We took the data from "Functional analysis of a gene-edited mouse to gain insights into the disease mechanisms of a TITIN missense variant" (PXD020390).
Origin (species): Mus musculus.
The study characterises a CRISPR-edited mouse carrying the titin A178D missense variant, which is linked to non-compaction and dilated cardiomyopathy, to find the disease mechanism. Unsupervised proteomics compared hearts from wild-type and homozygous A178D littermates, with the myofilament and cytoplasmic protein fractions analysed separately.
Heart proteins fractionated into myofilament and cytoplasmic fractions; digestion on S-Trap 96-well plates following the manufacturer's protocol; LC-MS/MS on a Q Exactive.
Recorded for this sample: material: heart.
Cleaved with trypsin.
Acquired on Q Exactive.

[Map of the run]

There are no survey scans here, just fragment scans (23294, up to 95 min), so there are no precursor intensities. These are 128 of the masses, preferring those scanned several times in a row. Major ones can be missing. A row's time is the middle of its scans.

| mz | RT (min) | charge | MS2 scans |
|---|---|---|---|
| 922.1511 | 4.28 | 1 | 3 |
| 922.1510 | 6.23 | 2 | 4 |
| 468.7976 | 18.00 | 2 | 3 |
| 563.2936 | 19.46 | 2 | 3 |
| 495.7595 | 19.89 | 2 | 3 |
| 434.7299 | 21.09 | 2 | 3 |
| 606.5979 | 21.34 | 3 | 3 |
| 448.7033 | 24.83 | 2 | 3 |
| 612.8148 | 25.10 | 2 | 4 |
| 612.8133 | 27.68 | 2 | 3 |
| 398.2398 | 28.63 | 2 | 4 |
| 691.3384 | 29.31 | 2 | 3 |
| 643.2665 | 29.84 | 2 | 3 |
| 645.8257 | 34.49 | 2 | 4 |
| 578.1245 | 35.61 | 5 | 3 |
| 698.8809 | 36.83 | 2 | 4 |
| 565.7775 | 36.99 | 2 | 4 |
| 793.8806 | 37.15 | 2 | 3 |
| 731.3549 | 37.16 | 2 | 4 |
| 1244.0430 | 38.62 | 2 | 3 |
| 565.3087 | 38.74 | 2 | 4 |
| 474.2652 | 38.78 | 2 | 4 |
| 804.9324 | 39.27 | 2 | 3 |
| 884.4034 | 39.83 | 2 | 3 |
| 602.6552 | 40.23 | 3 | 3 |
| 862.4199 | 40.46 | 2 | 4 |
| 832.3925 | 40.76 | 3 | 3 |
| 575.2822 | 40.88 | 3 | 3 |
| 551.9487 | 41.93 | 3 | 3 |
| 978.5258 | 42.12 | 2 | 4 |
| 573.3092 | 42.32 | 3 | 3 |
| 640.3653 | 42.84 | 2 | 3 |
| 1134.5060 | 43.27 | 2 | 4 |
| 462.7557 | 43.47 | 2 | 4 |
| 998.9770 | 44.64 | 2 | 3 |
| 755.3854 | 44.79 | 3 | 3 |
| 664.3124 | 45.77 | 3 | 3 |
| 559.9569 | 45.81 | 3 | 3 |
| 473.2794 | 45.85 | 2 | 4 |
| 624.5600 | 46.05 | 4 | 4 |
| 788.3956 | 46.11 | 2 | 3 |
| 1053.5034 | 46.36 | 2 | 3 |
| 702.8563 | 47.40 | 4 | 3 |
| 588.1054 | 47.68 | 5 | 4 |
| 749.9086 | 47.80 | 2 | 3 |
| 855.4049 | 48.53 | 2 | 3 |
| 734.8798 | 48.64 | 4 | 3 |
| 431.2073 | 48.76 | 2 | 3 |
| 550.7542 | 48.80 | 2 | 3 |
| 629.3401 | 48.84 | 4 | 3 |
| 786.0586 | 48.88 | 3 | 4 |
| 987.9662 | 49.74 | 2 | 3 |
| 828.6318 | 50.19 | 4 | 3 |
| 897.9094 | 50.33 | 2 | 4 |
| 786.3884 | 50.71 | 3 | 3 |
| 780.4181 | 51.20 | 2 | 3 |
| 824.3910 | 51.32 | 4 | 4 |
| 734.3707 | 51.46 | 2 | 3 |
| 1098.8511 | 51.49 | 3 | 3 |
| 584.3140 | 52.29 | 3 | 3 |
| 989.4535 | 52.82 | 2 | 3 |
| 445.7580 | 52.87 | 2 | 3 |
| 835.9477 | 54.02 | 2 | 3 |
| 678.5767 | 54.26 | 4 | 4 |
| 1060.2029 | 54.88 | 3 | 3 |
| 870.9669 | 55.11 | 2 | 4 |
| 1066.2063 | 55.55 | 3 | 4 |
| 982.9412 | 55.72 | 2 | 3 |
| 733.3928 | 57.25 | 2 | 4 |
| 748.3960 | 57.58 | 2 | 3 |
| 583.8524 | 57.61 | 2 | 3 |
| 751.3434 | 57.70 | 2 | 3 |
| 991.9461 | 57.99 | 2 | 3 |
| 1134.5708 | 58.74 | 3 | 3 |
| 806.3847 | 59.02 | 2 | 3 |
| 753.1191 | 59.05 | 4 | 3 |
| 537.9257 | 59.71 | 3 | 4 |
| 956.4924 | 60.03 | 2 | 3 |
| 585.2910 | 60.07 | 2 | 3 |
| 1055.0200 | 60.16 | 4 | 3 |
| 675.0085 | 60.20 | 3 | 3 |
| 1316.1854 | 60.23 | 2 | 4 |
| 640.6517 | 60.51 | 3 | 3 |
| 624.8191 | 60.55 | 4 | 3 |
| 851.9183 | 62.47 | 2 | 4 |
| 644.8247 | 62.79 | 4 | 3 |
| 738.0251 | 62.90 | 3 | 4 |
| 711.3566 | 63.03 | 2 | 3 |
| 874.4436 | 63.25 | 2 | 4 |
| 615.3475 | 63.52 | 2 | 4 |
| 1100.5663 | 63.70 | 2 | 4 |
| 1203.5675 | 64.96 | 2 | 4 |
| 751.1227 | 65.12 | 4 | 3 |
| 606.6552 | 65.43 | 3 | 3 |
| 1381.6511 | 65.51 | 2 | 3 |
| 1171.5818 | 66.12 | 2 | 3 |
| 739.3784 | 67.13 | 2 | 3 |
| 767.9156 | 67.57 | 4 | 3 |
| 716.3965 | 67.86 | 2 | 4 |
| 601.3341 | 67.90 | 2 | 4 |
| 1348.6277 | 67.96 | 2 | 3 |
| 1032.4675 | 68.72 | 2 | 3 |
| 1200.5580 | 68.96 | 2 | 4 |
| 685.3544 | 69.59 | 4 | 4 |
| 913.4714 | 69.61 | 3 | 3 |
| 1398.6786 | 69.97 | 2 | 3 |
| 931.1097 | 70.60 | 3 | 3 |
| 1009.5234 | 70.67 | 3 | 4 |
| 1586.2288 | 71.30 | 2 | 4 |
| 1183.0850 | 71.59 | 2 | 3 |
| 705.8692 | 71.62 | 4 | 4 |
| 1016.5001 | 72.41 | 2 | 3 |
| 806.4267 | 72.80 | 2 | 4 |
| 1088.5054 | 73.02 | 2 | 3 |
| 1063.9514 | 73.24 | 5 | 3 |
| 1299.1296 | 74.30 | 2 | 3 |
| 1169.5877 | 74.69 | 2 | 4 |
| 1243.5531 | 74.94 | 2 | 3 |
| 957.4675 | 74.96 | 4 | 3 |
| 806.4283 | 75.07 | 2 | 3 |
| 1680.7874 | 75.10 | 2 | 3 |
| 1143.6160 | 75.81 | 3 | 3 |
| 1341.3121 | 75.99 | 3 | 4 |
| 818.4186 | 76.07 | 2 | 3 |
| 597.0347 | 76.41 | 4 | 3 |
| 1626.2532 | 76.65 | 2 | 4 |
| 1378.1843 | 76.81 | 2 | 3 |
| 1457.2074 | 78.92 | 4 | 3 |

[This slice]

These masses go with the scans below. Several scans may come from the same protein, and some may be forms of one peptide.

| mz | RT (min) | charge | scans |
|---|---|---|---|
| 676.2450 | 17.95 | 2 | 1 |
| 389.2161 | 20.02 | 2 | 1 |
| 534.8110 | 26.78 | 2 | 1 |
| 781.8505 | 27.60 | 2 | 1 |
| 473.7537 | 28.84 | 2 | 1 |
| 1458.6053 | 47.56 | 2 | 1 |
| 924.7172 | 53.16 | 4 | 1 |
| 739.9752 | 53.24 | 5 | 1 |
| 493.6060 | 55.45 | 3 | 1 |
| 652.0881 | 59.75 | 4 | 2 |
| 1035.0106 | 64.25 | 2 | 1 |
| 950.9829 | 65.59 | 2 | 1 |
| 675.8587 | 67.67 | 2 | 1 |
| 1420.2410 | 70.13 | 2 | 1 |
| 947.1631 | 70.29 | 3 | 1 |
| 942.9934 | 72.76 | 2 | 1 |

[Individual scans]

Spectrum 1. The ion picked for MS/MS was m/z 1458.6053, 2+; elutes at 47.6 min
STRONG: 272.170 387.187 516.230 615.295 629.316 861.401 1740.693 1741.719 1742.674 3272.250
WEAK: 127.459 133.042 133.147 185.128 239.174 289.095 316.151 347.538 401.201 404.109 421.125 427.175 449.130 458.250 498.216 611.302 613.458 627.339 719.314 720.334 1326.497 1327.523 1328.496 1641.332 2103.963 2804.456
What each peak is: 272.170: y(2) +PR, 458.250: y(3) +W, 1326.497: y(11), 1740.693: y(15), 185.128: b(2) +IA, 401.201: b(4) +TD, 629.316: b(6) +VE, 611.302: b(6)-H2O, 316.151: internal TDV, 387.187: internal ATDV, 133.042: Imm-C(cam)
Proposed peptides:
#1 IATDVEVC(cam)QC(cam)PPGYSGSSC(cam)ETC(cam)WPR (90%)

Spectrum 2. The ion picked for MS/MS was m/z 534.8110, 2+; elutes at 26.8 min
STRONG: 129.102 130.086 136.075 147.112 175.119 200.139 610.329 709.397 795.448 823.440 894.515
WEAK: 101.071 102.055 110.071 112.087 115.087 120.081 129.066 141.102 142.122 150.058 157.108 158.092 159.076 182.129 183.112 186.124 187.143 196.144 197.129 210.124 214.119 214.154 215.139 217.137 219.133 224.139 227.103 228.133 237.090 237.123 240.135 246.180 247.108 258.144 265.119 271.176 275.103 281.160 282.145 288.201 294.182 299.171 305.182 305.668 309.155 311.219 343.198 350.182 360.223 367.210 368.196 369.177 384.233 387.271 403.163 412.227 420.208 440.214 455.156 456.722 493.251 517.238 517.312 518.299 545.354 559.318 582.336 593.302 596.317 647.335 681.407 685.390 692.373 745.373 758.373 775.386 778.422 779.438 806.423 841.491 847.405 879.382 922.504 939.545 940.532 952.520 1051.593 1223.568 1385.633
What each peak is: 147.112: y(1) +K, 246.180: y(2) +V, 360.223: y(3) +N, 685.390: y(6) +PEV, 343.198: y(6)^2+, 841.491: y(7) +R, 228.133: b(2) +NL, 384.233: b(3) +R, 610.329: b(5) +PE, 305.668: b(5)^2+, 709.397: b(6) +V, 823.440: b(7) +N, 412.227: b(7)^2+, 922.504: b(8) +V, 129.102: y(1)-H2O, 130.086: y(1)-NH3, 210.124: b(2)-H2O, 367.210: b(3)-NH3, 593.302: b(5)-NH3, 692.373: b(6)-NH3, 200.139: a(2), 582.336: a(5), 681.407: a(6), 795.448: a(7), 894.515: a(8), 186.124: internal VN-CO, 214.119: internal VN, 227.103: internal PE, 440.214: internal PEVN, 102.055: Imm-E, 112.087: Imm-R-NH3
Proposed peptides:
#1 NLRPEVNVK (99%)

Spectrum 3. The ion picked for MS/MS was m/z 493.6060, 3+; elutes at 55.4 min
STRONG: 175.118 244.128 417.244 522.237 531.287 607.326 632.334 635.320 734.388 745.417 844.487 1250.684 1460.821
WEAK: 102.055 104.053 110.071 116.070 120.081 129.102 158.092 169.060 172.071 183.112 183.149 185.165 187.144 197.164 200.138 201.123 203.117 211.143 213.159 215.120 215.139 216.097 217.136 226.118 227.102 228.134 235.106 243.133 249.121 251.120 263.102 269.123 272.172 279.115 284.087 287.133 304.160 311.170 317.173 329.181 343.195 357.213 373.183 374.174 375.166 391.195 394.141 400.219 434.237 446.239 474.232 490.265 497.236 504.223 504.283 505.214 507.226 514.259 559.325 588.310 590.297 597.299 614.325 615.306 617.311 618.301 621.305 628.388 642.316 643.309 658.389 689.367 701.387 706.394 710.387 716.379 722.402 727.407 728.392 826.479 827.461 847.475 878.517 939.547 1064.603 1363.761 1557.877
What each peak is: 175.118: y(1) +R, 304.160: y(2) +E, 417.244: y(3) +L, 531.287: y(4) +N, 632.334: y(5) +T, 745.417: y(6) +L, 844.487: y(7) +V, 244.128: b(2) +KD, 391.195: b(3) +F, 522.237: b(4) +M, 635.320: b(5) +I, 734.388: b(6) +V, 847.475: b(7) +L, 158.092: y(1)-NH3, 287.133: y(2)-NH3, 400.219: y(3)-NH3, 514.259: y(4)-NH3, 614.325: y(5)-H2O, 615.306: y(5)-NH3, 727.407: y(6)-H2O, 728.392: y(6)-NH3, 826.479: y(7)-H2O, 827.461: y(7)-NH3, 226.118: b(2)-H2O, 227.102: b(2)-NH3, 373.183: b(3)-H2O, 374.174: b(3)-NH3, 504.223: b(4)-H2O, 505.214: b(4)-NH3, 617.311: b(5)-H2O, 716.379: b(6)-H2O, 607.326: a(5), 706.394: a(6), 185.165: internal IV-CO, 187.144: internal LT-CO, 200.138: internal NL-CO, 213.159: internal IV, 215.139: internal LT, 216.097: internal TN, 228.134: internal NL, 235.106: internal DF-CO, 243.133: internal LE, 251.120: internal FM-CO, 263.102: internal DF, 279.115: internal FM, 311.170: internal LTN-H2O, 329.181: internal LTN, 394.141: internal DFM, 507.226: internal DFMI, 102.055: Imm-E, 104.053: Imm-M, 120.081: Imm-F
Proposed peptides:
#1 KDFMIVLTNLER (99%)
Probably mixed in: EGDLPPLWWHIVTRPR/4 at m/z 493.77, with 272.172: y(2), 628.388: y(5), 1064.603: y(8), 1250.684: y(9), 1363.761: y(10), 1460.821: y(11), 1557.877: y(12)

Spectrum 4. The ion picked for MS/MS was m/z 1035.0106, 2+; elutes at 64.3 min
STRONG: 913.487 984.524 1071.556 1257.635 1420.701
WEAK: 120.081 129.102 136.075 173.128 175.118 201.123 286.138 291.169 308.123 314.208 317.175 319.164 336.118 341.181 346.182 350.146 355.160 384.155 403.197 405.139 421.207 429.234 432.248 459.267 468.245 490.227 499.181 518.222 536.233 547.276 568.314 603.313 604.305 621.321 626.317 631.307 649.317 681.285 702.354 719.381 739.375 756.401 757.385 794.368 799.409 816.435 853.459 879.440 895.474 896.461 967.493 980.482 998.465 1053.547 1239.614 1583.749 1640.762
What each peak is: 175.118: y(1) +R, 346.182: y(3) +GN, 459.267: y(4) +L, 719.381: y(6) +PY, 816.435: y(7) +P, 913.487: y(8) +P, 984.524: y(9) +A, 1071.556: y(10) +S, 1257.635: y(11) +W, 1420.701: y(12) +Y, 1583.749: y(13) +Y, 201.123: b(2) +SL, 314.208: b(3) +L, 429.234: b(4) +D, 649.317: b(6) +GY, 998.465: b(8) +YW, 702.354: y(6)-NH3, 799.409: y(7)-NH3, 896.461: y(8)-NH3, 967.493: y(9)-NH3, 1053.547: y(10)-H2O, 1239.614: y(11)-H2O, 468.245: b(5)-H2O, 631.307: b(6)-H2O, 794.368: b(7)-H2O, 173.128: a(2), 621.321: a(6), 286.138: internal LDG, 336.118: internal DGY, 384.155: internal GYY, 499.181: internal DGYY, 568.314: internal PPPYL, 136.075: Imm-Y
Proposed peptides:
#1 SLLDGYYWSAPPPYLGNR (99%)

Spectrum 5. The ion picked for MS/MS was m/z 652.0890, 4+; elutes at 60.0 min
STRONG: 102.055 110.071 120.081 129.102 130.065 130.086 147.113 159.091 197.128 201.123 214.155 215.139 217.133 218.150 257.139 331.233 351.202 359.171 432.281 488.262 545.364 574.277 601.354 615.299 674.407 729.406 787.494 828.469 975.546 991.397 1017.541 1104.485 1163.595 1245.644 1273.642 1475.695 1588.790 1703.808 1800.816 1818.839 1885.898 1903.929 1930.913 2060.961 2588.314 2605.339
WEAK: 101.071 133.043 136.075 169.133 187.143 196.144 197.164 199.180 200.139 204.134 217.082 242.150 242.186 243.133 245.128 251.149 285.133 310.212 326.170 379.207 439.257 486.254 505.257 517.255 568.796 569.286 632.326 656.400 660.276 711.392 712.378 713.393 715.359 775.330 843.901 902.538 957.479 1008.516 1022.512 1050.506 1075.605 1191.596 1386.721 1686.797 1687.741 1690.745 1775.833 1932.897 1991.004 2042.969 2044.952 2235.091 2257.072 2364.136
What each peak is: nothing assigned
Proposed peptides: none found
Part of the spectrum fits: QIFGQTTIHQHIPFNWDSEFVQLHFGK/5 at m/z 651.73, with 147.113: y(1), 204.134: y(2), 242.150: b(2), 351.202: y(3), 488.262: y(4), 729.406: y(6), 828.469: y(7), 975.546: y(8)

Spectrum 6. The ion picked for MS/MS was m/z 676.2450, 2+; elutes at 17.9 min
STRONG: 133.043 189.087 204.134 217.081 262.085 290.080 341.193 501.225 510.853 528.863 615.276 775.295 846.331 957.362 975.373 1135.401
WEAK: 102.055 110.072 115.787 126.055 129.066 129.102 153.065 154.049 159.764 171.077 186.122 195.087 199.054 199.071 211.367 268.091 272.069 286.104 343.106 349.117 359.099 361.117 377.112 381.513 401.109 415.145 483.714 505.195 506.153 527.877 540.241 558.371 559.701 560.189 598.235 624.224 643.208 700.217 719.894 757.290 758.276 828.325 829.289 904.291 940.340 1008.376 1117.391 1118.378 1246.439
What each peak is: 204.134: y(2) +GK, 341.193: y(3) +H, 501.225: y(4) +C(cam), 775.295: y(6) +C(cam)N, 846.331: y(7) +A, 975.373: y(8) +E, 1135.401: y(9) +C(cam), 217.081: b(2) +SE, 377.112: b(3) +C(cam), 506.153: b(4) +E, 129.102: y(1)-H2O, 186.122: y(2)-H2O, 598.235: y(5)-NH3, 758.276: y(6)-NH3, 957.362: y(8)-H2O, 1117.391: y(9)-H2O, 1118.378: y(9)-NH3, 1246.439: y(10)-H2O, 199.071: b(2)-H2O, 359.099: b(3)-H2O, 189.087: a(2), 349.117: a(3), 195.087: internal HG, 262.085: internal EC(cam)-CO, 272.069: internal EC(cam)-H2O, 290.080: internal EC(cam), 343.106: internal C(cam)EA-H2O, 361.117: internal C(cam)EA, 102.055: Imm-E, 110.072: Imm-H, 133.043: Imm-C(cam)
Proposed peptides:
#1 SEC(cam)EAC(cam)NC(cam)HGK (99%)

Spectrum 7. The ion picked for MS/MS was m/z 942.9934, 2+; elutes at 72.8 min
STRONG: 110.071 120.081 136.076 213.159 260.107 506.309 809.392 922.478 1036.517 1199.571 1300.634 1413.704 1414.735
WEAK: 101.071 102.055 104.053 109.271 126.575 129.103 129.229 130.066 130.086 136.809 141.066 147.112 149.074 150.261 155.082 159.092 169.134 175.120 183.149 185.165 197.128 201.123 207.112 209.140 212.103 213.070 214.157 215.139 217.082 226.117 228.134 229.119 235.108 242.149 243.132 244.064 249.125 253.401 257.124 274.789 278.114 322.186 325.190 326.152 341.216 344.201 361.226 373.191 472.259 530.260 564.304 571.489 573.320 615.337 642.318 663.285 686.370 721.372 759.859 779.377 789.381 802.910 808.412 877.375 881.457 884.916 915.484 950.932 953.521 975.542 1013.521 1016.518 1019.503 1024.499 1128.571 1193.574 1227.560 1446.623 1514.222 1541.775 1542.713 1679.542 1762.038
What each peak is: 175.120: y(1) +R, 322.186: y(2) +F, 506.309: y(4) +AI, 809.392: y(7) +GMD, 922.478: y(8) +L, 1036.517: y(9) +N, 1199.571: y(10) +Y, 1300.634: y(11) +T, 1413.704: y(12) +I, 1541.775: y(13) +Q, 213.159: b(2) +VL, 344.201: b(3) +M, 472.259: b(4) +Q, 1019.503: y(9)-NH3, 642.318: y(11)-NH3^2+, 185.165: a(2), 197.128: internal IT-H2O, 214.157: internal QI-CO, 215.139: internal IT, 228.134: internal NL, 242.149: internal QI, 260.107: internal MQ, 278.114: internal YN, 373.191: internal LMQ, 101.071: Imm-Q, 104.053: Imm-M, 120.081: Imm-F, 136.076: Imm-Y
Proposed peptides:
#1 VLMQITYNLGMDAIFR (99%)

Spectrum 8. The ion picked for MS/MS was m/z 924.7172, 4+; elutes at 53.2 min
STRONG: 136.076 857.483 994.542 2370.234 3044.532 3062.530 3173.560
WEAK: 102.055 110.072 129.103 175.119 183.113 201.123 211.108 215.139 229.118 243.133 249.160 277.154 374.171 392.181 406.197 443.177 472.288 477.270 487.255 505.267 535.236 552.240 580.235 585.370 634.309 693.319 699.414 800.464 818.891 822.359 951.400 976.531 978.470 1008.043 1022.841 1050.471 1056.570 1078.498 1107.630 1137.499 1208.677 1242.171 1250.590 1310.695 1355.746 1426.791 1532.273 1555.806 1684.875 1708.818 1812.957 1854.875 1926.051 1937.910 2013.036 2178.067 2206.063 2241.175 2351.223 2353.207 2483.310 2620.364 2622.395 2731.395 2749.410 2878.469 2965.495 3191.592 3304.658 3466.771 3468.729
What each peak is: 175.119: y(1) +R, 472.288: y(4) +PVT, 585.370: y(5) +L, 699.414: y(6) +N, 800.464: y(7) +T, 857.483: y(8) +G, 994.542: y(9) +H, 1107.630: y(10) +I, 1208.677: y(11) +T, 1355.746: y(12) +F, 1426.791: y(13) +A, 1555.806: y(14) +E, 1684.875: y(15) +E, 1812.957: y(16) +K, 1926.051: y(17) +L, 1056.570: y(19)^2+ +VS, 2241.175: y(20) +E, 2370.234: y(21) +E, 2483.310: y(22) +I, 1242.171: y(22)^2+, 2620.364: y(23) +H, 1310.695: y(23)^2+, 2749.410: y(24) +E, 2878.469: y(25) +E, 2965.495: y(26) +S, 3062.530: y(27) +P, 3191.592: y(28) +E, 3304.658: y(29) +L, 229.118: b(2) +EV, 392.181: b(3) +Y, 505.267: b(4) +L, 634.309: b(5) +E, 976.531: y(9)-H2O, 2353.207: y(21)-NH3, 2731.395: y(24)-H2O, 3044.532: y(27)-H2O, 3173.560: y(28)-H2O, 211.108: b(2)-H2O, 374.171: b(3)-H2O, 487.255: b(4)-H2O, 102.055: a(1), 201.123: a(2), 477.270: a(4), 215.139: internal TI, 243.133: internal LE, 249.160: internal YL-CO, 277.154: internal YL, 406.197: internal YLE, 443.177: internal EPSE, 580.235: internal PSEEH, 693.319: internal PSEEHI, 110.072: Imm-H, 136.076: Imm-Y
Proposed peptides:
#1 EVYLEPSEEHIEEVSLKEEAFTIHGTNLPVTR (99%)

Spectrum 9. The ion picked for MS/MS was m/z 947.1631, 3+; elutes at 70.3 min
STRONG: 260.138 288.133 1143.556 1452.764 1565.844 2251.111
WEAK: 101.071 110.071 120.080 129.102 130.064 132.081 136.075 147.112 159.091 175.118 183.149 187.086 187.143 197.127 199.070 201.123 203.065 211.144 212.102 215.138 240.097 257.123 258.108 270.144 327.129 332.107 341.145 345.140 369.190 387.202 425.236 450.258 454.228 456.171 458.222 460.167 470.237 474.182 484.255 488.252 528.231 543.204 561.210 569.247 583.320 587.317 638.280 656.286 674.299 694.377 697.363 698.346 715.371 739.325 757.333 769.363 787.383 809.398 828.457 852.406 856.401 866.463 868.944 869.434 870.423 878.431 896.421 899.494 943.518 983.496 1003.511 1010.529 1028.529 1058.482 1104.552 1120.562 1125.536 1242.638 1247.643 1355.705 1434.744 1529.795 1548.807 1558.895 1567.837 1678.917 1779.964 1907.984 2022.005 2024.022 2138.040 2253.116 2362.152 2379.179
What each peak is: 147.112: y(1) +K, 450.258: y(4) +TTT, 587.317: y(5) +H, 715.371: y(6) +Q, 828.457: y(7) +L, 899.494: y(8) +A, 1028.529: y(9) +E, 1143.556: y(10) +D, 1242.638: y(11) +V, 1355.705: y(12) +L, 1452.764: y(13) +P, 1565.844: y(14) +L, 1678.917: y(15) +I, 1779.964: y(16) +T, 288.133: b(2) +TW, 387.202: b(3) +V, 488.252: b(4) +T, 129.102: y(1)-H2O, 697.363: y(6)-H2O, 698.346: y(6)-NH3, 1010.529: y(9)-H2O, 1125.536: y(10)-H2O, 1434.744: y(13)-H2O, 1548.807: y(14)-NH3, 369.190: b(3)-H2O, 470.237: b(4)-H2O, 583.320: b(5)-H2O, 260.138: a(2), 183.149: internal LP-CO, 187.143: internal TL-CO, 197.127: internal TL-H2O, 201.123: internal VT, 203.065: internal SD, 211.144: internal LP, 215.138: internal TL, 240.097: internal EQ-H2O, 258.108: internal EQ, 332.107: internal SDE, 425.236: internal PLVD, 460.167: internal SDEQ, 474.182: internal DEQT, 101.071: Imm-Q, 110.071: Imm-H, 159.091: Imm-W
Proposed peptides:
#1 TWVTLSDEQTILPLVDEALQHTTTK (99%)

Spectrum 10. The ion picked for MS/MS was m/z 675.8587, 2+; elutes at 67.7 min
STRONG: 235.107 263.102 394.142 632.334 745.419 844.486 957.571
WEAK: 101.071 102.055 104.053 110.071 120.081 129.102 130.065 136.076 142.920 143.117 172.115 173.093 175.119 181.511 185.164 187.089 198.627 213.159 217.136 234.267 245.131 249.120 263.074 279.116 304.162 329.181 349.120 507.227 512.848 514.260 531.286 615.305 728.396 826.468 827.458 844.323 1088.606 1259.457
Against scan 3, the neutral mass is about 128.09 Da lighter. Shared peaks include scan 3's y(1), y(2), y(4), y(5), y(6) and y(7). Moved by the same mass: scan 3's b(3) to 263.102 (b(2) here), b(4) to 394.142 (b(3) here), b(5) to 507.227 (b(4) here).
What each peak is: 175.119: y(1) +R, 304.162: y(2) +E, 531.286: y(4) +NL, 632.334: y(5) +T, 745.419: y(6) +L, 844.486: y(7) +V, 957.571: y(8) +I, 1088.606: y(9) +M, 263.102: b(2) +DF, 394.142: b(3) +M, 507.227: b(4) +I, 514.260: y(4)-NH3, 615.305: y(5)-NH3, 728.396: y(6)-NH3, 826.468: y(7)-H2O, 827.458: y(7)-NH3, 235.107: a(2), 185.164: internal IV-CO, 213.159: internal IV, 217.136: internal MI-CO, 245.131: internal MI, 279.116: internal FM, 329.181: internal LTN, 102.055: Imm-E, 104.053: Imm-M, 120.081: Imm-F
Proposed peptides:
#1 DFMIVLTNLER (99%)

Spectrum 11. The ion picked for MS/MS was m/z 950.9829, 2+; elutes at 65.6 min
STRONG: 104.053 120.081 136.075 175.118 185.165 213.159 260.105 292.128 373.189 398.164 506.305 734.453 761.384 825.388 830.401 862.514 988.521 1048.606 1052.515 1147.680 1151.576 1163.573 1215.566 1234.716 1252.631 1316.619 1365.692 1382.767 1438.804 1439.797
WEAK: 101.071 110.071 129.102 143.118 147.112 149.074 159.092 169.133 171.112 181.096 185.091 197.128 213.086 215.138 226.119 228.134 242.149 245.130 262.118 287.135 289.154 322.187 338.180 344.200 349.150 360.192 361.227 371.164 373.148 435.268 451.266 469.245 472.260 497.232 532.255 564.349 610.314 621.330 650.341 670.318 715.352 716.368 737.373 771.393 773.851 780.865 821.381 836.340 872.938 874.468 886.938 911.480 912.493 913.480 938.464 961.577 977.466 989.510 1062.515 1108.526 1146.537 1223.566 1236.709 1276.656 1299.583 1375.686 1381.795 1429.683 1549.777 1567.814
Against scan 7, this peptide measures about 15.98 Da heavier. Shared peaks include that scan's b(2), b(3), b(4), y(1), y(2) and y(4). Shifted by that mass: scan 7's y(7) to 825.388, y(8) to 938.464, y(9) to 1052.515, y(10) to 1215.566, y(11) to 1316.619.
What each peak is: 175.118: y(1) +R, 322.187: y(2) +F, 435.268: y(3) +I, 506.305: y(4) +A, 621.330: y(5) +D, 825.388: y(7) +GM(ox), 938.464: y(8) +L, 1052.515: y(9) +N, 1215.566: y(10) +Y, 1316.619: y(11) +T, 1429.683: y(12) +I, 715.352: y(12)^2+, 213.159: b(2) +VL, 344.200: b(3) +M, 472.260: b(4) +Q, 761.384: y(7)-CH4SO, 874.468: y(8)-CH4SO, 988.521: y(9)-CH4SO, 1151.576: y(10)-CH4SO, 1252.631: y(11)-CH4SO, 1299.583: y(11)-NH3, 185.165: a(2), 373.189: internal LMQ, 101.071: Imm-Q, 104.053: Imm-M, 120.081: Imm-F, 136.075: Imm-Y
Proposed peptides:
#1 VLMQITYNLGM(ox)DAIFR (99%)

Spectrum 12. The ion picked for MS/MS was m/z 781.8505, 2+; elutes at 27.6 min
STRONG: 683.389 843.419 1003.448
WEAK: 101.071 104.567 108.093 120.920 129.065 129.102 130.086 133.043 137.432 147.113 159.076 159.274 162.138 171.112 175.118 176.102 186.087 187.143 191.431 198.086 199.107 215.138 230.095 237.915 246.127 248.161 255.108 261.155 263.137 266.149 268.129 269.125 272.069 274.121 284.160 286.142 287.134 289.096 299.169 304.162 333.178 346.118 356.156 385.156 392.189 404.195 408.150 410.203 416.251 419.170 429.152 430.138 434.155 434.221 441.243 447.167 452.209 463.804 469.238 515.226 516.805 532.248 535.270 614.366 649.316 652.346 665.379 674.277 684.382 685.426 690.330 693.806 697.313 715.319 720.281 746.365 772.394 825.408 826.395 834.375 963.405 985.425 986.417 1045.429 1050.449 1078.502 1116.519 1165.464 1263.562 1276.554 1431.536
What each peak is: 147.113: y(1) +K, 333.178: y(3) +GE, 434.221: y(4) +T, 535.270: y(5) +T, 649.316: y(6) +N, 746.365: y(7) +P, 843.419: y(8) +P, 1003.448: y(9) +C(cam), 1116.519: y(10) +I, 1276.554: y(11) +C(cam), 159.076: b(2) +TG, 287.134: b(3) +Q, 447.167: b(4) +C(cam), 720.281: b(6) +IC(cam), 129.102: y(1)-H2O, 130.086: y(1)-NH3, 825.408: y(8)-H2O, 826.395: y(8)-NH3, 985.425: y(9)-H2O, 986.417: y(9)-NH3, 693.806: y(12)-H2O^2+, 269.125: b(3)-H2O, 429.152: b(4)-H2O, 430.138: b(4)-NH3, 419.170: a(4), 186.087: internal GQ, 246.127: internal C(cam)I-CO, 274.121: internal C(cam)I, 289.096: internal QC(cam), 346.118: internal GQC(cam), 410.203: internal PPNT, 434.155: internal C(cam)IC(cam), 101.071: Imm-Q, 133.043: Imm-C(cam)
Proposed peptides:
#1 TGQC(cam)IC(cam)PPNTTGEK (99%)

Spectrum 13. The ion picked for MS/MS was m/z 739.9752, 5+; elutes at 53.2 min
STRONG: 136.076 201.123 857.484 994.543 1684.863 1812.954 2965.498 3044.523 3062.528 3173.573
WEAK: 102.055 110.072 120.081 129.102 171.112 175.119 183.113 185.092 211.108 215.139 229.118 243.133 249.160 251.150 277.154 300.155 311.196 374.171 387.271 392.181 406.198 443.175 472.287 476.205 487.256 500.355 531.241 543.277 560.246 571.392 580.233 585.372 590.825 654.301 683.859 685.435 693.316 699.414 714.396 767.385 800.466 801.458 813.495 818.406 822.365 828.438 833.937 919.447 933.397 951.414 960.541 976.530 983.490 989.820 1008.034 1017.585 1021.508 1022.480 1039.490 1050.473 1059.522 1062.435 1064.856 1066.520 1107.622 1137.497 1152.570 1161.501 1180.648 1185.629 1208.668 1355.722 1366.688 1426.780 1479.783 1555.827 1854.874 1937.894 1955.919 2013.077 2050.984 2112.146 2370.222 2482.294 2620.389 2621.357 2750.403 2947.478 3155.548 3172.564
Same neutral mass as scan 8, at another charge and at about the same time. Recurring here: scan 8's y(13), y(14), y(15), y(16), y(21), y(23), y(26) and y(27).
What each peak is: 175.119: y(1) +R, 472.287: y(4) +PVT, 585.372: y(5) +L, 699.414: y(6) +N, 800.466: y(7) +T, 857.484: y(8) +G, 994.543: y(9) +H, 1107.622: y(10) +I, 1208.668: y(11) +T, 1355.722: y(12) +F, 1426.780: y(13) +A, 1555.827: y(14) +E, 1684.863: y(15) +E, 1812.954: y(16) +K, 2013.077: y(18) +SL, 2112.146: y(19) +V, 2370.222: y(21) +EE, 1185.629: y(21)^2+, 828.438: y(22)^3+ +I, 2620.389: y(23) +H, 2965.498: y(26) +SEE, 3062.528: y(27) +P, 1021.508: y(27)^3+, 229.118: b(2) +EV, 392.181: b(3) +Y, 818.406: b(7), 976.530: y(9)-H2O, 833.937: y(15)-H2O^2+, 1366.688: y(24)-NH3^2+, 2947.478: y(26)-H2O, 3044.523: y(27)-H2O, 3173.573: y(28)-H2O, 211.108: b(2)-H2O, 374.171: b(3)-H2O, 487.256: b(4)-H2O, 102.055: a(1), 201.123: a(2), 185.092: internal PS, 215.139: internal TI, 243.133: internal LE, 249.160: internal YL-CO, 251.150: internal HI, 277.154: internal YL, 406.198: internal YLE, 443.175: internal EPSE, 580.233: internal PSEEH, 693.316: internal PSEEHI, 110.072: Imm-H, 120.081: Imm-F, 136.076: Imm-Y
Proposed peptides:
#1 EVYLEPSEEHIEEVSLKEEAFTIHGTNLPVTR (99%)

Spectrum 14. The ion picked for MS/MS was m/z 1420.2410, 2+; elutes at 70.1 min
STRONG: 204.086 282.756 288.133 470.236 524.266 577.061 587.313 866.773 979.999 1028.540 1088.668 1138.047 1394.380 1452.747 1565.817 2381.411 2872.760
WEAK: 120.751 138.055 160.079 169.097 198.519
The same neutral mass as scan 9, at another charge and at about the same time. Shared peaks include scan 9's b(2), y(5), y(9) and y(13).
What each peak is: 587.313: y(5), 1028.540: y(9), 1452.747: y(13), 288.133: b(2) +TW, 470.236: b(4)-H2O
Proposed peptides:
#1 TWVTLSDEQTILPLVDEALQHTTTK (60%)

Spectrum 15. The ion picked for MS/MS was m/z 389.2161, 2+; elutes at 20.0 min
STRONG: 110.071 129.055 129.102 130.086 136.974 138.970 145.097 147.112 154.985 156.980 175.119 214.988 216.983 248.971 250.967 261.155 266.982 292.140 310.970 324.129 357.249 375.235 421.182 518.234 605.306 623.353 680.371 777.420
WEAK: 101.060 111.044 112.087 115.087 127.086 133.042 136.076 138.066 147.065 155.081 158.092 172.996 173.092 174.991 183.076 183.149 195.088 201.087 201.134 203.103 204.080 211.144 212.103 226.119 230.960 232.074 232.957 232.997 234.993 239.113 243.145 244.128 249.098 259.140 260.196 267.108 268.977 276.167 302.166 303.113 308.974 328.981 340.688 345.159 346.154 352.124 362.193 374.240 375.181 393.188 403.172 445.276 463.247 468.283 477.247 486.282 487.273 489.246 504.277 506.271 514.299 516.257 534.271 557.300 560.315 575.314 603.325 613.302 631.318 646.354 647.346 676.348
What each peak is: 147.112: y(1) +K, 260.196: y(2) +L, 357.249: y(3) +P, 623.353: y(5) +HE, 680.371: y(6) +G, 340.688: y(6)^2+, 155.081: b(2) +PG, 292.140: b(3) +H, 421.182: b(4) +E, 518.234: b(5) +P, 631.318: b(6) +L, 129.102: y(1)-H2O, 130.086: y(1)-NH3, 468.283: y(4)-H2O, 403.172: b(4)-H2O, 613.302: b(6)-H2O, 127.086: a(2), 393.188: a(4), 603.325: a(6), 777.420: prec, 324.129: internal GHE, 477.247: internal HEPL, 110.071: Imm-H
Proposed peptides:
#1 PGHEPLK (98%)

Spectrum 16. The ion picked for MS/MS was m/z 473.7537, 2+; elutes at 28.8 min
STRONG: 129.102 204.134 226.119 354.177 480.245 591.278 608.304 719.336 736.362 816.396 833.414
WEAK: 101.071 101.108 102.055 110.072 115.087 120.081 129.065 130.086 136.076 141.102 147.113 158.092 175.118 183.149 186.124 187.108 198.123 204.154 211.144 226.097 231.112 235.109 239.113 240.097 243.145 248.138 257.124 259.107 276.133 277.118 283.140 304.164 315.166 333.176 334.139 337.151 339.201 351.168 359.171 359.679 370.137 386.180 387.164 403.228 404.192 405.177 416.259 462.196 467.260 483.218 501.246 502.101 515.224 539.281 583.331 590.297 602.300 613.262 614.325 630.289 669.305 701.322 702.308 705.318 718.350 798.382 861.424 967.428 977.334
What each peak is: 147.113: y(1) +K, 204.134: y(2) +G, 333.176: y(3) +E, 480.245: y(4) +F, 608.304: y(5) +Q, 736.362: y(6) +Q, 833.414: y(7) +P, 211.144: b(2) +LP, 339.201: b(3) +Q, 467.260: b(4) +Q, 614.325: b(5) +F, 129.102: y(1)-H2O, 130.086: y(1)-NH3, 186.124: y(2)-H2O, 187.108: y(2)-NH3, 315.166: y(3)-H2O, 590.297: y(5)-H2O, 591.278: y(5)-NH3, 718.350: y(6)-H2O, 719.336: y(6)-NH3, 359.679: y(6)-H2O^2+, 816.396: y(7)-NH3, 183.149: a(2), 198.123: internal PQ-CO, 226.119: internal PQ, 248.138: internal QF-CO, 257.124: internal QQ, 259.107: internal FE-H2O, 276.133: internal QF, 277.118: internal FE, 334.139: internal FEG, 354.177: internal PQQ, 387.164: internal QFE-H2O, 404.192: internal QQF, 405.177: internal QFE, 462.196: internal QFEG, 501.246: internal PQQF, 630.289: internal PQQFE, 101.071: Imm-Q, 101.108: Imm-K, 102.055: Imm-E, 120.081: Imm-F
Proposed peptides:
#1 LPQQFEGK (99%)

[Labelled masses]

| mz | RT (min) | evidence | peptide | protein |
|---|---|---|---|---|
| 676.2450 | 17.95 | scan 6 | SEC(cam)EAC(cam)NC(cam)HGK | Lama2 |
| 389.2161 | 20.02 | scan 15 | PGHEPLK | Ndufc2 |
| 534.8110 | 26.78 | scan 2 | NLRPEVNVK | a variant or close relative of Lama2 |
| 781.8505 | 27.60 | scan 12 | TGQC(cam)IC(cam)PPNTTGEK | Lama2 |
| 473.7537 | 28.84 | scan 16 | LPQQFEGK | Lama2 |
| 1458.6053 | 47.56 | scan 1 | IATDVEVC(cam)QC(cam)PPGYSGSSC(cam)ETC(cam)WPR | Lama2 |
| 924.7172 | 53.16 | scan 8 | EVYLEPSEEHIEEVSLKEEAFTIHGTNLPVTR | Lama2 |
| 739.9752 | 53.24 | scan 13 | EVYLEPSEEHIEEVSLKEEAFTIHGTNLPVTR | Lama2 |
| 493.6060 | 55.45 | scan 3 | KDFMIVLTNLER | Lama2 |
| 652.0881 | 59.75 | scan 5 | unknown | - |
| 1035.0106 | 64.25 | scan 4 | SLLDGYYWSAPPPYLGNR | Lama2 |
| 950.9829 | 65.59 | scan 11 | VLMQITYNLGM(ox)DAIFR | Lama2 |
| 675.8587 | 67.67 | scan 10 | DFMIVLTNLER | Lama2 |
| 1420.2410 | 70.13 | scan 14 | TWVTLSDEQTILPLVDEALQHTTTK (uncertain) | Lama2, if the peptide is right |
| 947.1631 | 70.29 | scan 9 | TWVTLSDEQTILPLVDEALQHTTTK | Lama2 |
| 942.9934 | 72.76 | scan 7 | VLMQITYNLGMDAIFR | Lama2 |

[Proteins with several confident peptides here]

- Scans 1, 2, 3, 4, 6, 7, 8, 9, 10, 11, 12, 13 and 16: 11 peptides of Laminin subunit alpha-2 (Lama2, Q60675) or of its close relatives. Scan 14 may belong here too.